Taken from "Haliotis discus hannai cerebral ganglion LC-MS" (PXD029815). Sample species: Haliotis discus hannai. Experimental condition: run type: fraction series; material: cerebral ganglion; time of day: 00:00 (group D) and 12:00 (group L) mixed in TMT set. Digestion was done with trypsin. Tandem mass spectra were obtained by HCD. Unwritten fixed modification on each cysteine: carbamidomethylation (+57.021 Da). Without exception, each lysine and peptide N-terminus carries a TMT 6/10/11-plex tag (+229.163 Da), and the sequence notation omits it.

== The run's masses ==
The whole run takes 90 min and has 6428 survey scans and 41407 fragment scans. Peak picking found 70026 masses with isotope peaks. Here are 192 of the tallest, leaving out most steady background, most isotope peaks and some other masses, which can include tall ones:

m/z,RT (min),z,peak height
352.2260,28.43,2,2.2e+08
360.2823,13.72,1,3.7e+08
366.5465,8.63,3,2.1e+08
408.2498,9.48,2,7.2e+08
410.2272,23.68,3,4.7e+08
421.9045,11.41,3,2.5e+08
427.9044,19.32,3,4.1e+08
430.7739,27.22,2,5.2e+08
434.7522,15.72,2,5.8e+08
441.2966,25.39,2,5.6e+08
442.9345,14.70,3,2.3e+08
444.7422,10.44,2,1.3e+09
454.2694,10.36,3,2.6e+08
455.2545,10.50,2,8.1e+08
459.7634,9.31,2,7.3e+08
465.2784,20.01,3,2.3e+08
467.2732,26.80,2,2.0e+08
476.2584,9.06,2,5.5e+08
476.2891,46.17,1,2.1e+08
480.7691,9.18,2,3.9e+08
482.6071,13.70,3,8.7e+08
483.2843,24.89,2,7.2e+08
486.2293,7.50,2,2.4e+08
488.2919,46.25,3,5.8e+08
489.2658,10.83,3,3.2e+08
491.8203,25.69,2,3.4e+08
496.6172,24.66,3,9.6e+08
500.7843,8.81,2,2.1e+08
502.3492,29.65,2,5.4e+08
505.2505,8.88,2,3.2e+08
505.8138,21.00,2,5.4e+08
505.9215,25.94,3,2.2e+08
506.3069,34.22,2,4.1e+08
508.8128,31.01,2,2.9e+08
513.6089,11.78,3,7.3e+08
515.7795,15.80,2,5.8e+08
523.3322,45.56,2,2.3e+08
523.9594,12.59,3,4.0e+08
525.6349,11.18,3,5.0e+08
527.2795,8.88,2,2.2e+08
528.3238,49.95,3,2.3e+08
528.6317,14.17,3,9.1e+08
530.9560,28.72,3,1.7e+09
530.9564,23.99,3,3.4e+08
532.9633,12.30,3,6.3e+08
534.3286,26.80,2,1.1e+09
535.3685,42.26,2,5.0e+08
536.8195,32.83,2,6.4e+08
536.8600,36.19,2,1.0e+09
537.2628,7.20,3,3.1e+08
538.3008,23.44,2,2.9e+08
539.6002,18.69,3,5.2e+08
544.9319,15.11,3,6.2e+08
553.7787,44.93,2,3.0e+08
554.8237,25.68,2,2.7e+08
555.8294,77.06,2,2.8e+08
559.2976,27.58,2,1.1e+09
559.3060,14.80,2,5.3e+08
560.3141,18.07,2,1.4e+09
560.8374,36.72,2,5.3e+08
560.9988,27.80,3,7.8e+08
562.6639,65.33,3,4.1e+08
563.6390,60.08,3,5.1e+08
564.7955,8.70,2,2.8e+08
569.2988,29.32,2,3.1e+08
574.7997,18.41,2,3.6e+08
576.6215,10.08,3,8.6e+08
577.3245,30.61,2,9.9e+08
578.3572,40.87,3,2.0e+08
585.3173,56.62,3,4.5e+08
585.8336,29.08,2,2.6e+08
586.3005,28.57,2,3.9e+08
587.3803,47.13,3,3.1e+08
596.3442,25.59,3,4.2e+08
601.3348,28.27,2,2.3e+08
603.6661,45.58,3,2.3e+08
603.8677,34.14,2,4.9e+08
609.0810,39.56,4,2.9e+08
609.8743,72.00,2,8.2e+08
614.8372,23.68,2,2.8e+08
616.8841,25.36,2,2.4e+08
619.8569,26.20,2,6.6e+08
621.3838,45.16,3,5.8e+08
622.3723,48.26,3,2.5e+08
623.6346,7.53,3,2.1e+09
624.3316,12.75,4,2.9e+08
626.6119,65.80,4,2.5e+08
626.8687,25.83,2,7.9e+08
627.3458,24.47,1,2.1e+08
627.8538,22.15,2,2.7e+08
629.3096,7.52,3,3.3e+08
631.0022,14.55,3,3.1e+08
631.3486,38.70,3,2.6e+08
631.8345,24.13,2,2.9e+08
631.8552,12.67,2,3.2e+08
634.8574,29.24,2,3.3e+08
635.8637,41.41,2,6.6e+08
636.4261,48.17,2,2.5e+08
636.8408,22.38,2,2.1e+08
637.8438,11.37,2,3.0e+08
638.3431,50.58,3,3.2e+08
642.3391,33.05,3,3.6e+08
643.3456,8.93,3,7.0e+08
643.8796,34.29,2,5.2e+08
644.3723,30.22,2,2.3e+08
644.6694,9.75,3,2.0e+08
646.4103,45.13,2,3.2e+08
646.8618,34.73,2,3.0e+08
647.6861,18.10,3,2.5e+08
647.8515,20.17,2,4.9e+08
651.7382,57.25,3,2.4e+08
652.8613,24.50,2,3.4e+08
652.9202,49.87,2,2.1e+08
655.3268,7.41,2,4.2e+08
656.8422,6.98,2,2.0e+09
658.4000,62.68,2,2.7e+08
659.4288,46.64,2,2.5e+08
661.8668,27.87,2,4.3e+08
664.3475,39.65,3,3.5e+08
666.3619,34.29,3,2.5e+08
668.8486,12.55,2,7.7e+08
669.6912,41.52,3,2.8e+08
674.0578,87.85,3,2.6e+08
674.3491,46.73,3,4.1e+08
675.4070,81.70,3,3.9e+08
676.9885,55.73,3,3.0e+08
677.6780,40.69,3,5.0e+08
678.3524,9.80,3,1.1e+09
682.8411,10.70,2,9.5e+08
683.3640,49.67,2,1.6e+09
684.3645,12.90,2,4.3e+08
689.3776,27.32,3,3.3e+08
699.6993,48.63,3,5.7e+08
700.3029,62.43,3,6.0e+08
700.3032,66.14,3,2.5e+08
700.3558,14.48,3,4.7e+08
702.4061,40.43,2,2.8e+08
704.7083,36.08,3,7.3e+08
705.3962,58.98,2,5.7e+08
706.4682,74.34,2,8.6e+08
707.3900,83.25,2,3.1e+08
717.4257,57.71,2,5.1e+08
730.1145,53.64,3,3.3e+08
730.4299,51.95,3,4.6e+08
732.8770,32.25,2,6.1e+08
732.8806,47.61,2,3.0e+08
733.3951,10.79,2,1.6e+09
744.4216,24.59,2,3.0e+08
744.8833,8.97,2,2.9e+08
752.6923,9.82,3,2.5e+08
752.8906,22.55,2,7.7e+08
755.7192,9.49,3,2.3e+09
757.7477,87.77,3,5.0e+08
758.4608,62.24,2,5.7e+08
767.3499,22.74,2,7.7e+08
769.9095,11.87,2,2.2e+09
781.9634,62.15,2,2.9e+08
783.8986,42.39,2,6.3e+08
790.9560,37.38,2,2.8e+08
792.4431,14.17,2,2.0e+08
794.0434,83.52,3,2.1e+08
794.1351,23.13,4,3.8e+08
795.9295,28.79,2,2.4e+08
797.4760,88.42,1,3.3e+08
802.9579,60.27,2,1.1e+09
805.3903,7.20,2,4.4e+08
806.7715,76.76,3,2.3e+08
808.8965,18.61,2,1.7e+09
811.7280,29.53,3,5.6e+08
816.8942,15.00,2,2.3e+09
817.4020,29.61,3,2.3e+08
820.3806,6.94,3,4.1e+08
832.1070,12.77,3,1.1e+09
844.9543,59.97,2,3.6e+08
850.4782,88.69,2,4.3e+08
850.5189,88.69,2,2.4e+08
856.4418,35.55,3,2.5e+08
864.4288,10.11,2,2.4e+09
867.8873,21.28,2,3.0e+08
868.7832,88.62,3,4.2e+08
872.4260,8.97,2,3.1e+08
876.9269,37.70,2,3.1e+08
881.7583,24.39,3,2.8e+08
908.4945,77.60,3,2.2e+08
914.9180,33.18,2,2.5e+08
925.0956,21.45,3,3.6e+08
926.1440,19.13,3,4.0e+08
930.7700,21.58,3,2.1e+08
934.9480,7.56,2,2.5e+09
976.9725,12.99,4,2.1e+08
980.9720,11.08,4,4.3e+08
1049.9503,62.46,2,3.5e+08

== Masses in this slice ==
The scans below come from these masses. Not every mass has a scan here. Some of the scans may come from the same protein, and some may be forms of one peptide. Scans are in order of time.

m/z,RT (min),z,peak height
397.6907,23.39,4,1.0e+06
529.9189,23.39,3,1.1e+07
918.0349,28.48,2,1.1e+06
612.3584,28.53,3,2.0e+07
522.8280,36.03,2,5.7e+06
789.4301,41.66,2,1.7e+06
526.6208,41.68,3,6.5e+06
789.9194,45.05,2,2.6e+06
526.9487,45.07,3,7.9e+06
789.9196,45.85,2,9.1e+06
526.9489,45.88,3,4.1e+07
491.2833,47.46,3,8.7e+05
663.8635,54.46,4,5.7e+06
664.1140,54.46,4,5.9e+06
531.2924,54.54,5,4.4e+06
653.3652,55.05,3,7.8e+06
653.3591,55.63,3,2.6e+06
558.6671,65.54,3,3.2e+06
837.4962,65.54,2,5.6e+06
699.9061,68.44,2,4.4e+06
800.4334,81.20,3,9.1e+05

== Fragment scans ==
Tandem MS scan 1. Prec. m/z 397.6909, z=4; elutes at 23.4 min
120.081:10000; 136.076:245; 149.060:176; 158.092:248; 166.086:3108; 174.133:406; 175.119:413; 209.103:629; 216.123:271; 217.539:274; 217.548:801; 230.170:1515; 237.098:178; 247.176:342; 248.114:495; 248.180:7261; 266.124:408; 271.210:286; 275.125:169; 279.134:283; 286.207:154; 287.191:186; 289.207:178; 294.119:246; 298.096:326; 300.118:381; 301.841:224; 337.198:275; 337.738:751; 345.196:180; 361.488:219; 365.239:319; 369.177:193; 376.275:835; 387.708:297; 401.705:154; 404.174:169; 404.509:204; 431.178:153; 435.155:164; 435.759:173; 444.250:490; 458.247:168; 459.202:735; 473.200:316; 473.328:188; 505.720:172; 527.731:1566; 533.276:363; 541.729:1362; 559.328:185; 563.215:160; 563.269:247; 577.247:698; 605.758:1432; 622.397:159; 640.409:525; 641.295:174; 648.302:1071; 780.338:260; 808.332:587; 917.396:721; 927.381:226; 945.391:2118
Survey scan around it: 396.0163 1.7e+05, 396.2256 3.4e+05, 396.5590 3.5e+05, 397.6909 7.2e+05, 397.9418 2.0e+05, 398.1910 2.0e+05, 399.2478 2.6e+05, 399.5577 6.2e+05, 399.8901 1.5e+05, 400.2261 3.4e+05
Match: TSDDCHHAGVLF
Match probability: 0.99
From: Hemocyanin type 1 (A0A7R6RYX0, Haliotis discus)
Assigned peaks:
120.081,F immonium
166.086,y1
209.103,internal HA
230.170,tag ion
266.124,internal HAG
275.125,internal HH
298.096,internal CH
361.488,b7(3+)
404.174,b9(3+)
404.509,b9(3+) isotope
435.155,internal CHH
473.200,b6(2+)
533.276,b3
541.729,b7(2+)
577.247,b8(2+)
605.758,b9(2+)
648.302,b4
780.338,a5
808.332,b5
917.396,a6
927.381,b6-H2O
945.391,b6

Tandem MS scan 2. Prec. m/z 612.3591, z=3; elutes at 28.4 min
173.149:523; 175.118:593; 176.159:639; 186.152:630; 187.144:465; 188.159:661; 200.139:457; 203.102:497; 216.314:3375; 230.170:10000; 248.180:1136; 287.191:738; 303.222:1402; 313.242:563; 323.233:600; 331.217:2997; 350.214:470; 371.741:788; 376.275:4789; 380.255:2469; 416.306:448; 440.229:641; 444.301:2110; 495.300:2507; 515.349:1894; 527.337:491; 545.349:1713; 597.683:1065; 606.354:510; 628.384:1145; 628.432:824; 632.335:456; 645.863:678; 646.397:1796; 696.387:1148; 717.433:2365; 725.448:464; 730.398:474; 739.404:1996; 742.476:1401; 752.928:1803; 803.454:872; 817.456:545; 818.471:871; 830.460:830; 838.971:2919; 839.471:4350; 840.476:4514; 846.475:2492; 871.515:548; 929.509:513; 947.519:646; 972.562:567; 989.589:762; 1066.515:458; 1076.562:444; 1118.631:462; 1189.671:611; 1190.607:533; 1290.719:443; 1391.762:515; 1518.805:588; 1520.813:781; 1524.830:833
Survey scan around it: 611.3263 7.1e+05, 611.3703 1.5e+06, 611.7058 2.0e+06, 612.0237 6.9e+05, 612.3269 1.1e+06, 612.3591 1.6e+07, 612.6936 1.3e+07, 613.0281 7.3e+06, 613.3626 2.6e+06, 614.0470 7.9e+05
Match: TLTTAETENLRK
Match probability: 0.99
From: Hemocyanin type 1 (A0A7R6RYX0, Haliotis discus)
Assigned peaks:
203.102,internal TT
230.170,tag ion
303.222,a1
323.233,y3(2+)
331.217,b1
371.741,y4-NH3(2+)
376.275,y1
380.255,y4(2+)
416.306,a2
444.301,b2
495.300,y6(2+)
515.349,y2-NH3
527.337,b3-H2O
545.349,b3
606.354,precursor-H2O(3+)
628.384,b4-H2O
628.432,y3-NH3
645.863,y9(2+)
646.397,b4
696.387,y10(2+)
717.433,b5
730.398,b11(2+)
742.476,y4-NH3
752.928,y11(2+)
846.475,b6
871.515,y5-NH3
929.509,b7-H2O
947.519,b7
972.562,y6-NH3
989.589,y6
1076.562,b8
1118.631,y7
1189.671,y8
1190.607,b9
1290.719,y9
1391.762,y10

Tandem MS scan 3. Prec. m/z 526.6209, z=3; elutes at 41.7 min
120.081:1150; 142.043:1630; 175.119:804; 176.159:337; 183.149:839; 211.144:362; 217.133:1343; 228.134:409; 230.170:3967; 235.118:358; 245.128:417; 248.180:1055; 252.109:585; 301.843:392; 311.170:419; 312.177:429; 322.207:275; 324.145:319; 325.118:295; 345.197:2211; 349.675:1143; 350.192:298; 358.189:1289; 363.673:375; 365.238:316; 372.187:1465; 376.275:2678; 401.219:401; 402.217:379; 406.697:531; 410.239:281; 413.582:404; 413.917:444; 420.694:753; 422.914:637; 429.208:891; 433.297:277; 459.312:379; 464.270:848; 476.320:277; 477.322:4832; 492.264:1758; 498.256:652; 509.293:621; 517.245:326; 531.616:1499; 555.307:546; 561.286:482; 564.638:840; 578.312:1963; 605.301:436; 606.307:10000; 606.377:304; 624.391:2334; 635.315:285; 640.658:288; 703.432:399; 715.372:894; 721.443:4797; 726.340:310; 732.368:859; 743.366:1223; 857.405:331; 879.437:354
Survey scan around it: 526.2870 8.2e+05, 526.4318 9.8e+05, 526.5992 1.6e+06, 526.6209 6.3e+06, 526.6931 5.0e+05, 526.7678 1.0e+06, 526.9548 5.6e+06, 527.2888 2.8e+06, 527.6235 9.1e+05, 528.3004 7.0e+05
Match: DFNHNPFTK
Match probability: 0.99
From: Hemocyanin type 1 (A0A7R6RYX0, Haliotis discus)
Assigned peaks:
120.081,F immonium
217.133,internal PF-CO
230.170,tag ion
245.128,internal PF
252.109,internal NH
345.197,b1
363.673,b4-NH3(2+)
372.187,b4(2+)
376.275,y1
420.694,b5-NH3(2+)
429.208,b5(2+)
459.312,y2-H2O
464.270,a2
477.322,y2
492.264,b2
578.312,a3
606.307,b3
606.377,y3-H2O
624.391,y3
703.432,y4-H2O
715.372,a4
721.443,y4
726.340,b4-NH3
743.366,b4
857.405,b5

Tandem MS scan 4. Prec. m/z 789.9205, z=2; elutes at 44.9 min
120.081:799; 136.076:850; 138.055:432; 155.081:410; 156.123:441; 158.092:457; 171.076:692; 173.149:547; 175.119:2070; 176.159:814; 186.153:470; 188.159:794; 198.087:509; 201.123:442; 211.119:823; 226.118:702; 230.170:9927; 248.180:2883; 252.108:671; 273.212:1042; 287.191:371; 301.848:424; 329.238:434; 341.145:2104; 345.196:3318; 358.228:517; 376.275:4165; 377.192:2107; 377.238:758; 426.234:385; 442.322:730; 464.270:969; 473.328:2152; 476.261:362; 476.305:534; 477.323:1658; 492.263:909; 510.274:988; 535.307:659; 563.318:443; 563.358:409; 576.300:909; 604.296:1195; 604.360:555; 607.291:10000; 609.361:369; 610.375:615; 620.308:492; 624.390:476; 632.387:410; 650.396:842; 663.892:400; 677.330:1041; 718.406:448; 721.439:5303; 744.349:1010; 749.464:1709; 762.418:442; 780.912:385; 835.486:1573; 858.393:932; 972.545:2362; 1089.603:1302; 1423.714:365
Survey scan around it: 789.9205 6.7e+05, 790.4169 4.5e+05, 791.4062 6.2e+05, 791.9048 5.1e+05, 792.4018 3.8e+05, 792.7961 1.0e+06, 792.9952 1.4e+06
Relative to scan 3, this peptide measures about 0.99 Da heavier. The peaks in common include scan 3's b1, b2, y1, y2, y3 and y4. Moved by the same mass: that scan's b3 to 607.291, b4 to 744.349, b5 to 858.393.
Match: DFN[+0.9840]HNPFTK
Match probability: 0.99
From: Hemocyanin type 1 (A0A7R6RYX0, Haliotis discus)
Assigned peaks:
120.081,F immonium
230.170,tag ion
252.108,internal HN
345.196,b1
376.275,y1
464.270,a2
477.323,y2
492.263,b2
607.291,b3
624.390,y3
721.439,y4
744.349,b4
780.912,precursor-H2O(2+)
835.486,y5
858.393,b5
972.545,y6

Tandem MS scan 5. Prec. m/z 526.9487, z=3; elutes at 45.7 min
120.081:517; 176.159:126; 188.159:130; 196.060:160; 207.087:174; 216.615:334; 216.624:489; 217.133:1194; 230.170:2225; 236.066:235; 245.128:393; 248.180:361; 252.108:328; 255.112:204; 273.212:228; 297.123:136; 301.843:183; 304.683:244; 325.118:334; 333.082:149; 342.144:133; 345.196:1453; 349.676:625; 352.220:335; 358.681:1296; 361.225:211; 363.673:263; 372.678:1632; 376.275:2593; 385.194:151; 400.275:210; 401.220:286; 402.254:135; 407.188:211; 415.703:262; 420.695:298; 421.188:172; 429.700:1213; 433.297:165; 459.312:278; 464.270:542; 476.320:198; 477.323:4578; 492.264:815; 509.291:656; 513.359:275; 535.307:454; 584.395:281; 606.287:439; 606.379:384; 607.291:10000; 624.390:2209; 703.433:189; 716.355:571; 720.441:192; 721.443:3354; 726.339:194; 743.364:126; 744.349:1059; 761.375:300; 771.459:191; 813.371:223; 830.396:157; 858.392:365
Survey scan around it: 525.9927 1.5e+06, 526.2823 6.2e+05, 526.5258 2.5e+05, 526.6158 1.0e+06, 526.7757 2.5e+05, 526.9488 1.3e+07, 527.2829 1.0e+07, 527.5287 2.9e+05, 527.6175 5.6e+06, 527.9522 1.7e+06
The same neutral mass as scan 4, in a different charge state. The peaks in common include that scan's b2, b3, b4, b5, y1, y2, y3 and y4.
Match: DFN[+0.9840]HNPFTK
Match probability: 0.99
From: Hemocyanin type 1 (A0A7R6RYX0, Haliotis discus)
Assigned peaks:
120.081,F immonium
217.133,internal PF-CO
230.170,tag ion
245.128,internal PF
252.108,internal HN
345.196,b1
352.220,y4-H2O(2+)
361.225,y4(2+)
363.673,b4-H2O(2+)
372.678,b4(2+)
376.275,y1
420.695,b5-H2O(2+)
421.188,b5-NH3(2+)
429.700,b5(2+)
459.312,y2-H2O
464.270,a2
477.323,y2
492.264,b2
606.379,y3-H2O
607.291,b3
624.390,y3
703.433,y4-H2O
716.355,a4
721.443,y4
726.339,b4-H2O
744.349,b4
830.396,a5
858.392,b5

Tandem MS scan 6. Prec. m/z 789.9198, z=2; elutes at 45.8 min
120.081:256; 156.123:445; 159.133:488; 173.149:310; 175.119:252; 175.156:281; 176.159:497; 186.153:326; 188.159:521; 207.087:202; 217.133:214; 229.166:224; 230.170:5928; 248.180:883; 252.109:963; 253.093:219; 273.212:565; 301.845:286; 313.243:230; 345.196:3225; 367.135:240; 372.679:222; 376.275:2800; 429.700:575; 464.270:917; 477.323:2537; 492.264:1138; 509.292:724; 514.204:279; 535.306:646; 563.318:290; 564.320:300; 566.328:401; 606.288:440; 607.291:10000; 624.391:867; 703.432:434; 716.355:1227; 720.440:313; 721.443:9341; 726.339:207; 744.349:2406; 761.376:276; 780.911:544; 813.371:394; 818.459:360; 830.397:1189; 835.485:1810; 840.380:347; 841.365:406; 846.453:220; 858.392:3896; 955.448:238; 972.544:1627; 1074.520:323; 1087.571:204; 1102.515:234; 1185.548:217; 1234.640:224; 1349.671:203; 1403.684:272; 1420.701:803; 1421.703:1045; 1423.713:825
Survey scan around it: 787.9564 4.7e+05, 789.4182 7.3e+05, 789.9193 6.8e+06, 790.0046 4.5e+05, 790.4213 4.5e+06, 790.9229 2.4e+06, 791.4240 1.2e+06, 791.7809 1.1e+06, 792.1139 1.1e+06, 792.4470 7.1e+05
Same neutral mass as scan 5, in a different charge state and at about the same time. Recurring here: that scan's b4, b4(2+), b5, b5(2+), y1, y2, y3 and y4.
Match: DFN[+0.9840]HNPFTK
Match probability: 0.99
From: Hemocyanin type 1 (A0A7R6RYX0, Haliotis discus)
Assigned peaks:
120.081,F immonium
230.170,tag ion
252.109,internal HN
253.093,internal N[+0.9840]H
345.196,b1
367.135,internal N[+0.9840]HN
372.679,b4(2+)
376.275,y1
429.700,b5(2+)
464.270,a2
477.323,y2
492.264,b2
514.204,internal FN[+0.9840]HN
607.291,b3
624.391,y3
703.432,y4-H2O
716.355,a4
721.443,y4
726.339,b4-H2O
744.349,b4
780.911,precursor-H2O(2+)
818.459,y5-NH3
830.397,a5
835.485,y5
840.380,b5-H2O
841.365,b5-NH3
858.392,b5
955.448,b6
972.544,y6
1074.520,a7
1087.571,y7
1102.515,b7
1185.548,b8-H2O
1234.640,y8

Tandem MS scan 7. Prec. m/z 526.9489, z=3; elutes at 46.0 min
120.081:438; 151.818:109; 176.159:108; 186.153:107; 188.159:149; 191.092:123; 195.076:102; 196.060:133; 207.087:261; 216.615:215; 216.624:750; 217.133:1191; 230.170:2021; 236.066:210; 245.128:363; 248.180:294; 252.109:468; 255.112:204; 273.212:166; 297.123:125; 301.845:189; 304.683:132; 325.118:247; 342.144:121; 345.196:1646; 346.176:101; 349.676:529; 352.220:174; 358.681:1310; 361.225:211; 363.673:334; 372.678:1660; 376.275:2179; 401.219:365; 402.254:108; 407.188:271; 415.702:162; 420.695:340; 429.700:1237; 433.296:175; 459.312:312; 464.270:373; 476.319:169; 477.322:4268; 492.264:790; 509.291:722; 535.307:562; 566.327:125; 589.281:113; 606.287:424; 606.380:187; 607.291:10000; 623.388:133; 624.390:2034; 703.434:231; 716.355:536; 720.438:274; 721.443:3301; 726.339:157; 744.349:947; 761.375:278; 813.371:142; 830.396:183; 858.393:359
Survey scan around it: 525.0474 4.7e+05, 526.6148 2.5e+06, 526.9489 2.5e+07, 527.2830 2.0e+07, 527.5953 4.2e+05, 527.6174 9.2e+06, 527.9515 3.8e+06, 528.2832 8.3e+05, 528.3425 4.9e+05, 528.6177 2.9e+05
Same neutral mass as scan 6, at another charge and at about the same time. Recurring here: that scan's b4, b4(2+), b5, b5(2+), y1, y2, y3 and y4.
Match: DFN[+0.9840]HNPFTK
Match probability: 0.99
From: Hemocyanin type 1 (A0A7R6RYX0, Haliotis discus)
Assigned peaks:
120.081,F immonium
217.133,internal PF-CO
230.170,tag ion
245.128,internal PF
252.109,internal HN
345.196,b1
346.176,internal PFT
352.220,y4-H2O(2+)
361.225,y4(2+)
363.673,b4-H2O(2+)
372.678,b4(2+)
376.275,y1
420.695,b5-H2O(2+)
429.700,b5(2+)
459.312,y2-H2O
464.270,a2
477.322,y2
492.264,b2
589.281,b3-H2O
606.380,y3-H2O
607.291,b3
624.390,y3
703.434,y4-H2O
716.355,a4
721.443,y4
726.339,b4-H2O
744.349,b4
830.396,a5
858.393,b5

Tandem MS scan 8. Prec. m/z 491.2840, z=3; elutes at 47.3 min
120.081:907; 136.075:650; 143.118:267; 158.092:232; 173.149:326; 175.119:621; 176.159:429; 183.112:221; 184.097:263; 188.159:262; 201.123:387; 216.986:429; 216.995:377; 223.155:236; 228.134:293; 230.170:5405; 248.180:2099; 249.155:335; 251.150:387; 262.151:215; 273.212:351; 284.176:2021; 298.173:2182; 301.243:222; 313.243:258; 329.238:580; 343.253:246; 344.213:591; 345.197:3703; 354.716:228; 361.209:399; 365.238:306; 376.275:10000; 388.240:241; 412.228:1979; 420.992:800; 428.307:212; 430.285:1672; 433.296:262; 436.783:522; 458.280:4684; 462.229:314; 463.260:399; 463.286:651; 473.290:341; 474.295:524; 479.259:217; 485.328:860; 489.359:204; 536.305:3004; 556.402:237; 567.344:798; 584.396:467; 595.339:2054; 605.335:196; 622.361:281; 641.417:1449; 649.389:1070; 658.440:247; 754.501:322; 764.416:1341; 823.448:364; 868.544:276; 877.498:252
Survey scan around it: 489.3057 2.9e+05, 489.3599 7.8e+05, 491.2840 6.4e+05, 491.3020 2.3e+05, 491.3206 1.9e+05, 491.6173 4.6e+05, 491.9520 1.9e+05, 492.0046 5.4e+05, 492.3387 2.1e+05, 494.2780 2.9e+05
Match: DIHLDICK
Match probability: 0.99
From: Hemocyanin type 1 (A0A7R6RYX0, Haliotis discus)
Assigned peaks:
223.155,internal IH-CO
230.170,tag ion
251.150,internal IH
298.173,b3(2+)
345.197,b1
354.716,b4(2+)
376.275,y1
412.228,b5(2+)
430.285,a2
458.280,b2
479.259,internal IHLD
536.305,y2
567.344,a3
595.339,b3
649.389,y3
764.416,y4
823.448,b5
877.498,y5

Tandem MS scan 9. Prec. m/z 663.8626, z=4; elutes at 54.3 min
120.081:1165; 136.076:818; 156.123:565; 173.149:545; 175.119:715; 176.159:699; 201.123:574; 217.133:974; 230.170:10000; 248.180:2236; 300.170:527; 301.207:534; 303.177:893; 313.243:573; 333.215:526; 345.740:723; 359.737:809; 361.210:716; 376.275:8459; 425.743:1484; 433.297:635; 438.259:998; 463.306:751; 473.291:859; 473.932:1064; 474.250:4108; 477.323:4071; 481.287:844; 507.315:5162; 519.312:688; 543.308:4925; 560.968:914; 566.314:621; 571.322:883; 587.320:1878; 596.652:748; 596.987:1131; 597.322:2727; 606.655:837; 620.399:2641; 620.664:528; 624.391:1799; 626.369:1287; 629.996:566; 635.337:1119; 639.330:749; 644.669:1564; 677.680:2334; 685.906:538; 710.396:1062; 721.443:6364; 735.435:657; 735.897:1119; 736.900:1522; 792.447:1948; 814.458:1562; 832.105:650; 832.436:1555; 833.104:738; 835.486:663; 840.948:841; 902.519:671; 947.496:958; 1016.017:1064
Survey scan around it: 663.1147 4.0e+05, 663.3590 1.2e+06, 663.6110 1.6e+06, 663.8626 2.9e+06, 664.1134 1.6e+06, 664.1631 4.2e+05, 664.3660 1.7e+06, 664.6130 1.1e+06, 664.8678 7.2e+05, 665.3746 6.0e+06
Relative to scan 4, the neutral mass is about 1073.59 Da heavier. The peaks in common include scan 4's y1, y2, y3, y4 and y5.
Match: AMRPFN[+0.9840]KDFNHNPFTK
Match probability: 0.98
From: Hemocyanin type 1 (A0A7R6RYX0, Haliotis discus)
Assigned peaks:
120.081,F immonium
230.170,tag ion
301.207,b1
376.275,y1
473.932,b8(3+)
474.250,b6(2+)
477.323,y2
560.968,b10(3+)
571.322,b3-NH3
606.655,b11(3+)
624.391,y3
644.669,b12(3+)
710.396,b8(2+)
721.443,y4
814.458,b5-H2O
832.436,b10-NH3(2+)
835.486,y5
840.948,b10(2+)
947.496,b6

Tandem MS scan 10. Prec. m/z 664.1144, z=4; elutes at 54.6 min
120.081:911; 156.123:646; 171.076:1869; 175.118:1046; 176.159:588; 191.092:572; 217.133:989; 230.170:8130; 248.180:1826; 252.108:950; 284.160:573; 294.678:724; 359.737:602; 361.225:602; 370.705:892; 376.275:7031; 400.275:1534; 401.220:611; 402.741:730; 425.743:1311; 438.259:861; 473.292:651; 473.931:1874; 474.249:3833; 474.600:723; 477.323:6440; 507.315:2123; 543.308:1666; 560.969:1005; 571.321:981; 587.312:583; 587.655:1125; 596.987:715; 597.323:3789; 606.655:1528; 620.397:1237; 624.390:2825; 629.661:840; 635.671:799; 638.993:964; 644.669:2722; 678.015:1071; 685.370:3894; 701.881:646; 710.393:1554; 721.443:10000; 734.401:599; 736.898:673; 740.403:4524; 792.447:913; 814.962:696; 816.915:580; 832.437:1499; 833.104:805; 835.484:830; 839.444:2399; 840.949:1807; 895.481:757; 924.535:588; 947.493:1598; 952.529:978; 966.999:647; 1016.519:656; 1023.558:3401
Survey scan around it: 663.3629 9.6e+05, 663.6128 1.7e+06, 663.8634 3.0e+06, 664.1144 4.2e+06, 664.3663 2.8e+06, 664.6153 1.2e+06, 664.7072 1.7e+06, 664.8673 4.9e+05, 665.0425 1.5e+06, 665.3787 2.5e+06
Match: AMRPFN[+0.9840]KDFNHNPFTK at M+1
Match probability: 0.80
From: Hemocyanin type 1 (A0A7R6RYX0, Haliotis discus), if the peptide is right
Assigned peaks:
120.081,F immonium
230.170,tag ion
252.108,internal NH
294.678,b3(2+)
361.225,y4(2+)
376.275,y1
473.292,internal N[+0.9840]K
473.931,b8(3+)
474.249,b6(2+)
477.323,y2
560.969,b10(3+)
571.321,b3-NH3
606.655,b11(3+)
624.390,y3
644.669,b12(3+)
701.881,b8-NH3(2+)
710.393,b8(2+)
721.443,y4
734.401,internal KDFN
832.437,b10-NH3(2+)
835.484,y5
840.949,b10(2+)
947.493,b6

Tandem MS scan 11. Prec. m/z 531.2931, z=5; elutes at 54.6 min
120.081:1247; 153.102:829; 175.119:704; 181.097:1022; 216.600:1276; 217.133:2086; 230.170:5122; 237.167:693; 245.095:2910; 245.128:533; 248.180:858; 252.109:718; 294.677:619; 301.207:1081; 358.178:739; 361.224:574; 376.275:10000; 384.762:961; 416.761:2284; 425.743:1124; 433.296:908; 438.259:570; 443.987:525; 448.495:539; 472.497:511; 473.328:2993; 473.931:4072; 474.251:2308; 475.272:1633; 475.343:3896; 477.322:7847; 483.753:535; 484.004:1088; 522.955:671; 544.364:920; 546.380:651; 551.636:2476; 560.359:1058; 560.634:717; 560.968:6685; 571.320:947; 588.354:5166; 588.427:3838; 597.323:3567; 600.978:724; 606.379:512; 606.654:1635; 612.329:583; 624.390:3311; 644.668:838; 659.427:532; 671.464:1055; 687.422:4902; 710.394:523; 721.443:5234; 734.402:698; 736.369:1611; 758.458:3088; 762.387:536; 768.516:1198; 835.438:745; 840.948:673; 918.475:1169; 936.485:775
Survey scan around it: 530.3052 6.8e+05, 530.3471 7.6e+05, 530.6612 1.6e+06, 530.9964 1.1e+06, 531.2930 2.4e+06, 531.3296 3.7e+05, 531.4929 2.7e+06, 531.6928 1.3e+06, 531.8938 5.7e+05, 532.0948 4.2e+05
The same neutral mass as scan 9, in a different charge state and at about the same time. The peaks in common include that scan's b10(2+), b10(3+), b11(3+), b12(3+), y1, y2, y3 and y4.
Match: AMRPFN[+0.9840]KDFNHNPFTK
Match probability: 0.95
From: Hemocyanin type 1 (A0A7R6RYX0, Haliotis discus)
Assigned peaks:
120.081,F immonium
217.133,internal PF-CO
230.170,tag ion
245.128,internal PF
252.109,internal NH
294.677,b3(2+)
301.207,b1
361.224,y4(2+)
376.275,y1
473.931,b8(3+)
474.251,b6(2+)
477.322,y2
522.955,b9(3+)
560.968,b10(3+)
571.320,b3-NH3
606.379,y3-H2O
606.654,b11(3+)
624.390,y3
644.668,b12(3+)
710.394,b8(2+)
721.443,y4
734.402,internal KDFN
840.948,b10(2+)

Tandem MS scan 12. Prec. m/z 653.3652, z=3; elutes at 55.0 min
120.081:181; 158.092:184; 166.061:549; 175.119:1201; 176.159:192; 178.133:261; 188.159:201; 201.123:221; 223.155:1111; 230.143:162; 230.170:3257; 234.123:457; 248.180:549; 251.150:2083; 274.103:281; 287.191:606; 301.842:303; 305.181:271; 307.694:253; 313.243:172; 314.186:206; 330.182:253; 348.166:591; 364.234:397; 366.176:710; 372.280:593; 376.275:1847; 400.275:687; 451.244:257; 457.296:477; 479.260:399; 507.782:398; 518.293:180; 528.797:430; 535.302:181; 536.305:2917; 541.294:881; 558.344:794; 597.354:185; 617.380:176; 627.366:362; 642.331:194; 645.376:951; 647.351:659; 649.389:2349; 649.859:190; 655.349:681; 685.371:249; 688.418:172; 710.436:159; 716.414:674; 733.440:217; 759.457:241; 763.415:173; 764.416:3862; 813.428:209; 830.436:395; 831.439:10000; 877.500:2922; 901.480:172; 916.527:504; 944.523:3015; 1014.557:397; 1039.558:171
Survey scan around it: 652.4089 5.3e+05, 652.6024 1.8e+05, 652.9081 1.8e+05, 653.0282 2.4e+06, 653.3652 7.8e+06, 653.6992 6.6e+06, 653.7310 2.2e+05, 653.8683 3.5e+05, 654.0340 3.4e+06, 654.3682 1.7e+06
Against scan 8, the neutral mass is about 486.24 Da heavier. Recurring here: scan 8's y1, y2, y3, y4 and y5. Moved by the same mass, divided by the ion's charge: scan 8's b1 to 831.439 (b7 here), b2 to 944.523 (b8 here), b3(2+) to 541.294 (b9(2+) here), b5(2+) to 655.349 (b11(2+) here).
Match: GIGTSADIHLDICK
Match probability: 0.99
From: Hemocyanin type 1 (A0A7R6RYX0, Haliotis discus)
Assigned peaks:
223.155,internal IH-CO
230.170,tag ion
251.150,internal IH
274.103,internal SAD
287.191,b1
364.234,internal IHL
366.176,internal DIH
372.280,a2
376.275,y1
400.275,b2
457.296,b3
479.260,internal DIHL
507.782,y6(2+)
518.293,y2-H2O
536.305,y2
541.294,b9(2+)
558.344,b4
617.380,a5
627.366,b5-H2O
645.376,b5
649.389,y3
655.349,b11(2+)
688.418,a6
716.414,b6
764.416,y4
813.428,b7-H2O
831.439,b7
877.500,y5
916.527,a8
944.523,b8
1014.557,y6

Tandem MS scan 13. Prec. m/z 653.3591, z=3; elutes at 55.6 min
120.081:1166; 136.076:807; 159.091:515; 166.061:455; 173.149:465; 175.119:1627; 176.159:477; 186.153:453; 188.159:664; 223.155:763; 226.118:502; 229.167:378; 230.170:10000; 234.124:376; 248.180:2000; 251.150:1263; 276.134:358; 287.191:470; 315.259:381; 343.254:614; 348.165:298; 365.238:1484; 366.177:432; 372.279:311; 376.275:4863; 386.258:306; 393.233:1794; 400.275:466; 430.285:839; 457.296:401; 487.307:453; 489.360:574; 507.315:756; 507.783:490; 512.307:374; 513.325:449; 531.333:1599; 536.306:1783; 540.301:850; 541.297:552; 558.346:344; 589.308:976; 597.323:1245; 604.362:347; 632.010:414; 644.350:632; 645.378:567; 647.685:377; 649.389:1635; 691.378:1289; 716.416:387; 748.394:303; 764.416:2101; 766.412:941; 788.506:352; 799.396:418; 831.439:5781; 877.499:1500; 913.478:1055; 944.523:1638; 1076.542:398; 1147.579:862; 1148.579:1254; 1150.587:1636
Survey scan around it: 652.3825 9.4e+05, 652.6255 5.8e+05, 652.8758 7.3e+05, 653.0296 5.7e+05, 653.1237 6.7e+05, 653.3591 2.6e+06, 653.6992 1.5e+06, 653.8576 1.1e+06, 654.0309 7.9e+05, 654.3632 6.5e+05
The same precursor as scan 12. Shared peaks include that scan's b8, b9(2+), y1, y2, y3, y4, y5 and y6(2+).
Match: GIGTSADIHLDICK
Match probability: 0.90
From: Hemocyanin type 1 (A0A7R6RYX0, Haliotis discus)
Assigned peaks:
230.170,tag ion
287.191,b1
366.177,internal DIH
372.279,a2
376.275,y1
400.275,b2
457.296,b3
507.783,y6(2+)
536.306,y2
541.297,b9(2+)
558.346,b4
645.378,b5
647.685,precursor-NH3(3+)
649.389,y3
716.416,b6
764.416,y4
831.439,b7
877.499,y5
944.523,b8

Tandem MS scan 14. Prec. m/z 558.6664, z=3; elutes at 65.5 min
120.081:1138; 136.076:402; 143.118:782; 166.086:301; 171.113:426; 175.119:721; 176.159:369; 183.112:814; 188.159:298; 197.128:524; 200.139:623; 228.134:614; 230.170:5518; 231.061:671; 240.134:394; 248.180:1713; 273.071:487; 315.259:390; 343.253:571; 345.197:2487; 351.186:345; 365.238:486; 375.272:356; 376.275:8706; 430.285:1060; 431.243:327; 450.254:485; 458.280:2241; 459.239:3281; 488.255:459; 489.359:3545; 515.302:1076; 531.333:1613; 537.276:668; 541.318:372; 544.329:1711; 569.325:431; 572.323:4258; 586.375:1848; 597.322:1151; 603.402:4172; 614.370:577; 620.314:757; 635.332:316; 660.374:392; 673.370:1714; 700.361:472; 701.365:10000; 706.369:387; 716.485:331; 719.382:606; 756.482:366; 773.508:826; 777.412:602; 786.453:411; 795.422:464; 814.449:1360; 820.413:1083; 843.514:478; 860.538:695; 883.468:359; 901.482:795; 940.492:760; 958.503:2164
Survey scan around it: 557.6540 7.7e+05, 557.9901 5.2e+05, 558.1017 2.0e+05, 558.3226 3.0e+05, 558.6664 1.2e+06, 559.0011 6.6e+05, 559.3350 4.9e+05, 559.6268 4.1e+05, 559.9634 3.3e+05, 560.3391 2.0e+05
Match: DNLEISGLNLK
Match probability: 0.99
From: Hemocyanin type 1 (A0A7R6RYX0, Haliotis discus)
Assigned peaks:
143.118,internal GL-CO
171.113,internal GL
200.139,internal NL-CO
228.134,internal NL
230.170,tag ion
345.197,b1
376.275,y1
431.243,a2
459.239,b2
489.359,y2
544.329,a3
572.323,b3
586.375,y3-NH3
603.402,y3
673.370,a4
701.365,b4
716.485,y4
756.482,y5-NH3
773.508,y5
786.453,a5
814.449,b5
843.514,y6-NH3
860.538,y6
883.468,b6-H2O
901.482,b6
940.492,b7-H2O
958.503,b7

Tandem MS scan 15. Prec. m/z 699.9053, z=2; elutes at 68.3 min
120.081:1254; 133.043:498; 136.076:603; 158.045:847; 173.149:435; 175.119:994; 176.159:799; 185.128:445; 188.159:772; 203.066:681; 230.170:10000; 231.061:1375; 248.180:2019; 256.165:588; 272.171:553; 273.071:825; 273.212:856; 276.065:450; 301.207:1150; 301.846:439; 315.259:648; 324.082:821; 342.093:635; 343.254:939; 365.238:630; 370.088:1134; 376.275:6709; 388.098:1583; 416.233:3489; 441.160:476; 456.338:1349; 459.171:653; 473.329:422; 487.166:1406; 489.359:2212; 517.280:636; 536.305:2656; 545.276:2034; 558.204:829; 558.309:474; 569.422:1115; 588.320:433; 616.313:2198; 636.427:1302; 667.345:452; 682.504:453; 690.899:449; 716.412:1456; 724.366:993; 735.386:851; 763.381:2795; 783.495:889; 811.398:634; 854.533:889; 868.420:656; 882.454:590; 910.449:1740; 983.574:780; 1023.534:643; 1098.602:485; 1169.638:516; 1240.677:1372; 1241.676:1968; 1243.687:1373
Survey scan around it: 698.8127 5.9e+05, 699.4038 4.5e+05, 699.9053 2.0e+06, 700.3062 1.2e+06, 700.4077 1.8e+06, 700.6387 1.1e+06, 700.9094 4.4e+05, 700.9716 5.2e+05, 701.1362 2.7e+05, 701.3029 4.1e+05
Match: ADEAFFLK
Match probability: 0.99
From: Hemocyanin type 1 (A0A7R6RYX0, Haliotis discus)
Assigned peaks:
120.081,F immonium
230.170,tag ion
273.212,a1
301.207,b1
376.275,y1
416.233,b2
489.359,y2
517.280,a3
545.276,b3
588.320,a4
616.313,b4
636.427,y3
690.899,precursor-H2O(2+)
735.386,a5
763.381,b5
783.495,y4
854.533,y5
882.454,a6
910.449,b6
983.574,y6
1023.534,b7
1098.602,y7

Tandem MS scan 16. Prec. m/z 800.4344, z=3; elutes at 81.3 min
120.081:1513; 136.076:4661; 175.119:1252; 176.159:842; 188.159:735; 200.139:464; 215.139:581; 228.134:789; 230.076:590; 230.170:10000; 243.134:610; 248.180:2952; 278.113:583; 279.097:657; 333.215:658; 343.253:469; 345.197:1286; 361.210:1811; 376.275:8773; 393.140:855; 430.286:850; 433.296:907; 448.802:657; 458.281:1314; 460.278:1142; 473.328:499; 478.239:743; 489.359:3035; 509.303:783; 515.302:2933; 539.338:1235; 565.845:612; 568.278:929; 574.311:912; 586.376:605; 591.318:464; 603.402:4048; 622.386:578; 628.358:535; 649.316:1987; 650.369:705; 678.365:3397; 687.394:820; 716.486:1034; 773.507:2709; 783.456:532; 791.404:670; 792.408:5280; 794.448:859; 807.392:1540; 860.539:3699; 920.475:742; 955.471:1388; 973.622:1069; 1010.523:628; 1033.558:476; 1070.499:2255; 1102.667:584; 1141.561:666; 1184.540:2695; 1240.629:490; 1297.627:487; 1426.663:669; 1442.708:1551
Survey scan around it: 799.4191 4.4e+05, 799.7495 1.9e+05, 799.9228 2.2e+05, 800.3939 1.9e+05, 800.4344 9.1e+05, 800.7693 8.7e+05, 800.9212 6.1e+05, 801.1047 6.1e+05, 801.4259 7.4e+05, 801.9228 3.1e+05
Relative to scan 14, the neutral mass is about 725.30 Da heavier. Shared peaks include that scan's b1, y1, y2, y3, y4, y5 and y6. Shifted by that mass: scan 14's b2 to 1184.540 (b8 here), b3 to 1297.627 (b9 here), b4 to 1426.663 (b10 here).
Match: DLGYNYDNLEISGLNLK
Match probability: 0.99
From: Hemocyanin type 1 (A0A7R6RYX0, Haliotis discus)
Assigned peaks:
136.076,Y immonium
200.139,internal NL-CO
215.139,internal LE-CO
228.134,internal NL
230.076,internal DN
230.170,tag ion
243.134,internal LE
278.113,internal YN
279.097,internal YD
345.197,b1
376.275,y1
393.140,internal NYD
430.286,a2
458.281,b2
489.359,y2
515.302,b3
586.376,y3-NH3
603.402,y3
650.369,a4
678.365,b4
716.486,y4
773.507,y5
792.408,b5
860.539,y6
955.471,b6
973.622,y7
1070.499,b7
1102.667,y8
1184.540,b8
1297.627,b9
1426.663,b10

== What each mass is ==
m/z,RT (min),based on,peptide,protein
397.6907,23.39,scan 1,TSDDCHHAGVLF,Hemocyanin type 1 (A0A7R6RYX0)
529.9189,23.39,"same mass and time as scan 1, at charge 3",TSDDCHHAGVLF,Hemocyanin type 1 (A0A7R6RYX0)
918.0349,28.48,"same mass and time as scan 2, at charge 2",TLTTAETENLRK,Hemocyanin type 1 (A0A7R6RYX0)
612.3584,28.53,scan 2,TLTTAETENLRK,Hemocyanin type 1 (A0A7R6RYX0)
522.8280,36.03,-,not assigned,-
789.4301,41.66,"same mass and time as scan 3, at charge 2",DFNHNPFTK,Hemocyanin type 1 (A0A7R6RYX0)
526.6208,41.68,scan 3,DFNHNPFTK,Hemocyanin type 1 (A0A7R6RYX0)
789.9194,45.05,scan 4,DFN[+0.9840]HNPFTK,Hemocyanin type 1 (A0A7R6RYX0)
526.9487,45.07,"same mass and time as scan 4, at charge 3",DFN[+0.9840]HNPFTK,Hemocyanin type 1 (A0A7R6RYX0)
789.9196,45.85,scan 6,DFN[+0.9840]HNPFTK,Hemocyanin type 1 (A0A7R6RYX0)
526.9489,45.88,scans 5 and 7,DFN[+0.9840]HNPFTK,Hemocyanin type 1 (A0A7R6RYX0)
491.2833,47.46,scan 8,DIHLDICK,Hemocyanin type 1 (A0A7R6RYX0)
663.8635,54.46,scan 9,AMRPFN[+0.9840]KDFNHNPFTK,Hemocyanin type 1 (A0A7R6RYX0)
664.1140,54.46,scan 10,AMRPFN[+0.9840]KDFNHNPFTK at M+1 (uncertain),"Hemocyanin type 1 (A0A7R6RYX0), if the peptide is right"
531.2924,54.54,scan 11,AMRPFN[+0.9840]KDFNHNPFTK,Hemocyanin type 1 (A0A7R6RYX0)
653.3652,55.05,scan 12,GIGTSADIHLDICK,Hemocyanin type 1 (A0A7R6RYX0)
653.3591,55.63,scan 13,GIGTSADIHLDICK,Hemocyanin type 1 (A0A7R6RYX0)
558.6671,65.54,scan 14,DNLEISGLNLK,Hemocyanin type 1 (A0A7R6RYX0)
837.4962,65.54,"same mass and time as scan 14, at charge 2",DNLEISGLNLK,Hemocyanin type 1 (A0A7R6RYX0)
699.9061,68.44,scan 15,ADEAFFLK,Hemocyanin type 1 (A0A7R6RYX0)
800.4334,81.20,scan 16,DLGYNYDNLEISGLNLK,Hemocyanin type 1 (A0A7R6RYX0)

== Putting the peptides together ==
- Scans 1, 2, 3, 4, 5, 6, 7, 8, 9, 11, 12, 13, 14, 15 and 16: 9 peptides of Hemocyanin type 1 (A0A7R6RYX0, Haliotis discus). These scans cover residues 2344-2359, 2372-2388, 2411-2436, 2473-2480 and 2529-2540 of its 3420 residues. Scan 10 may belong here too.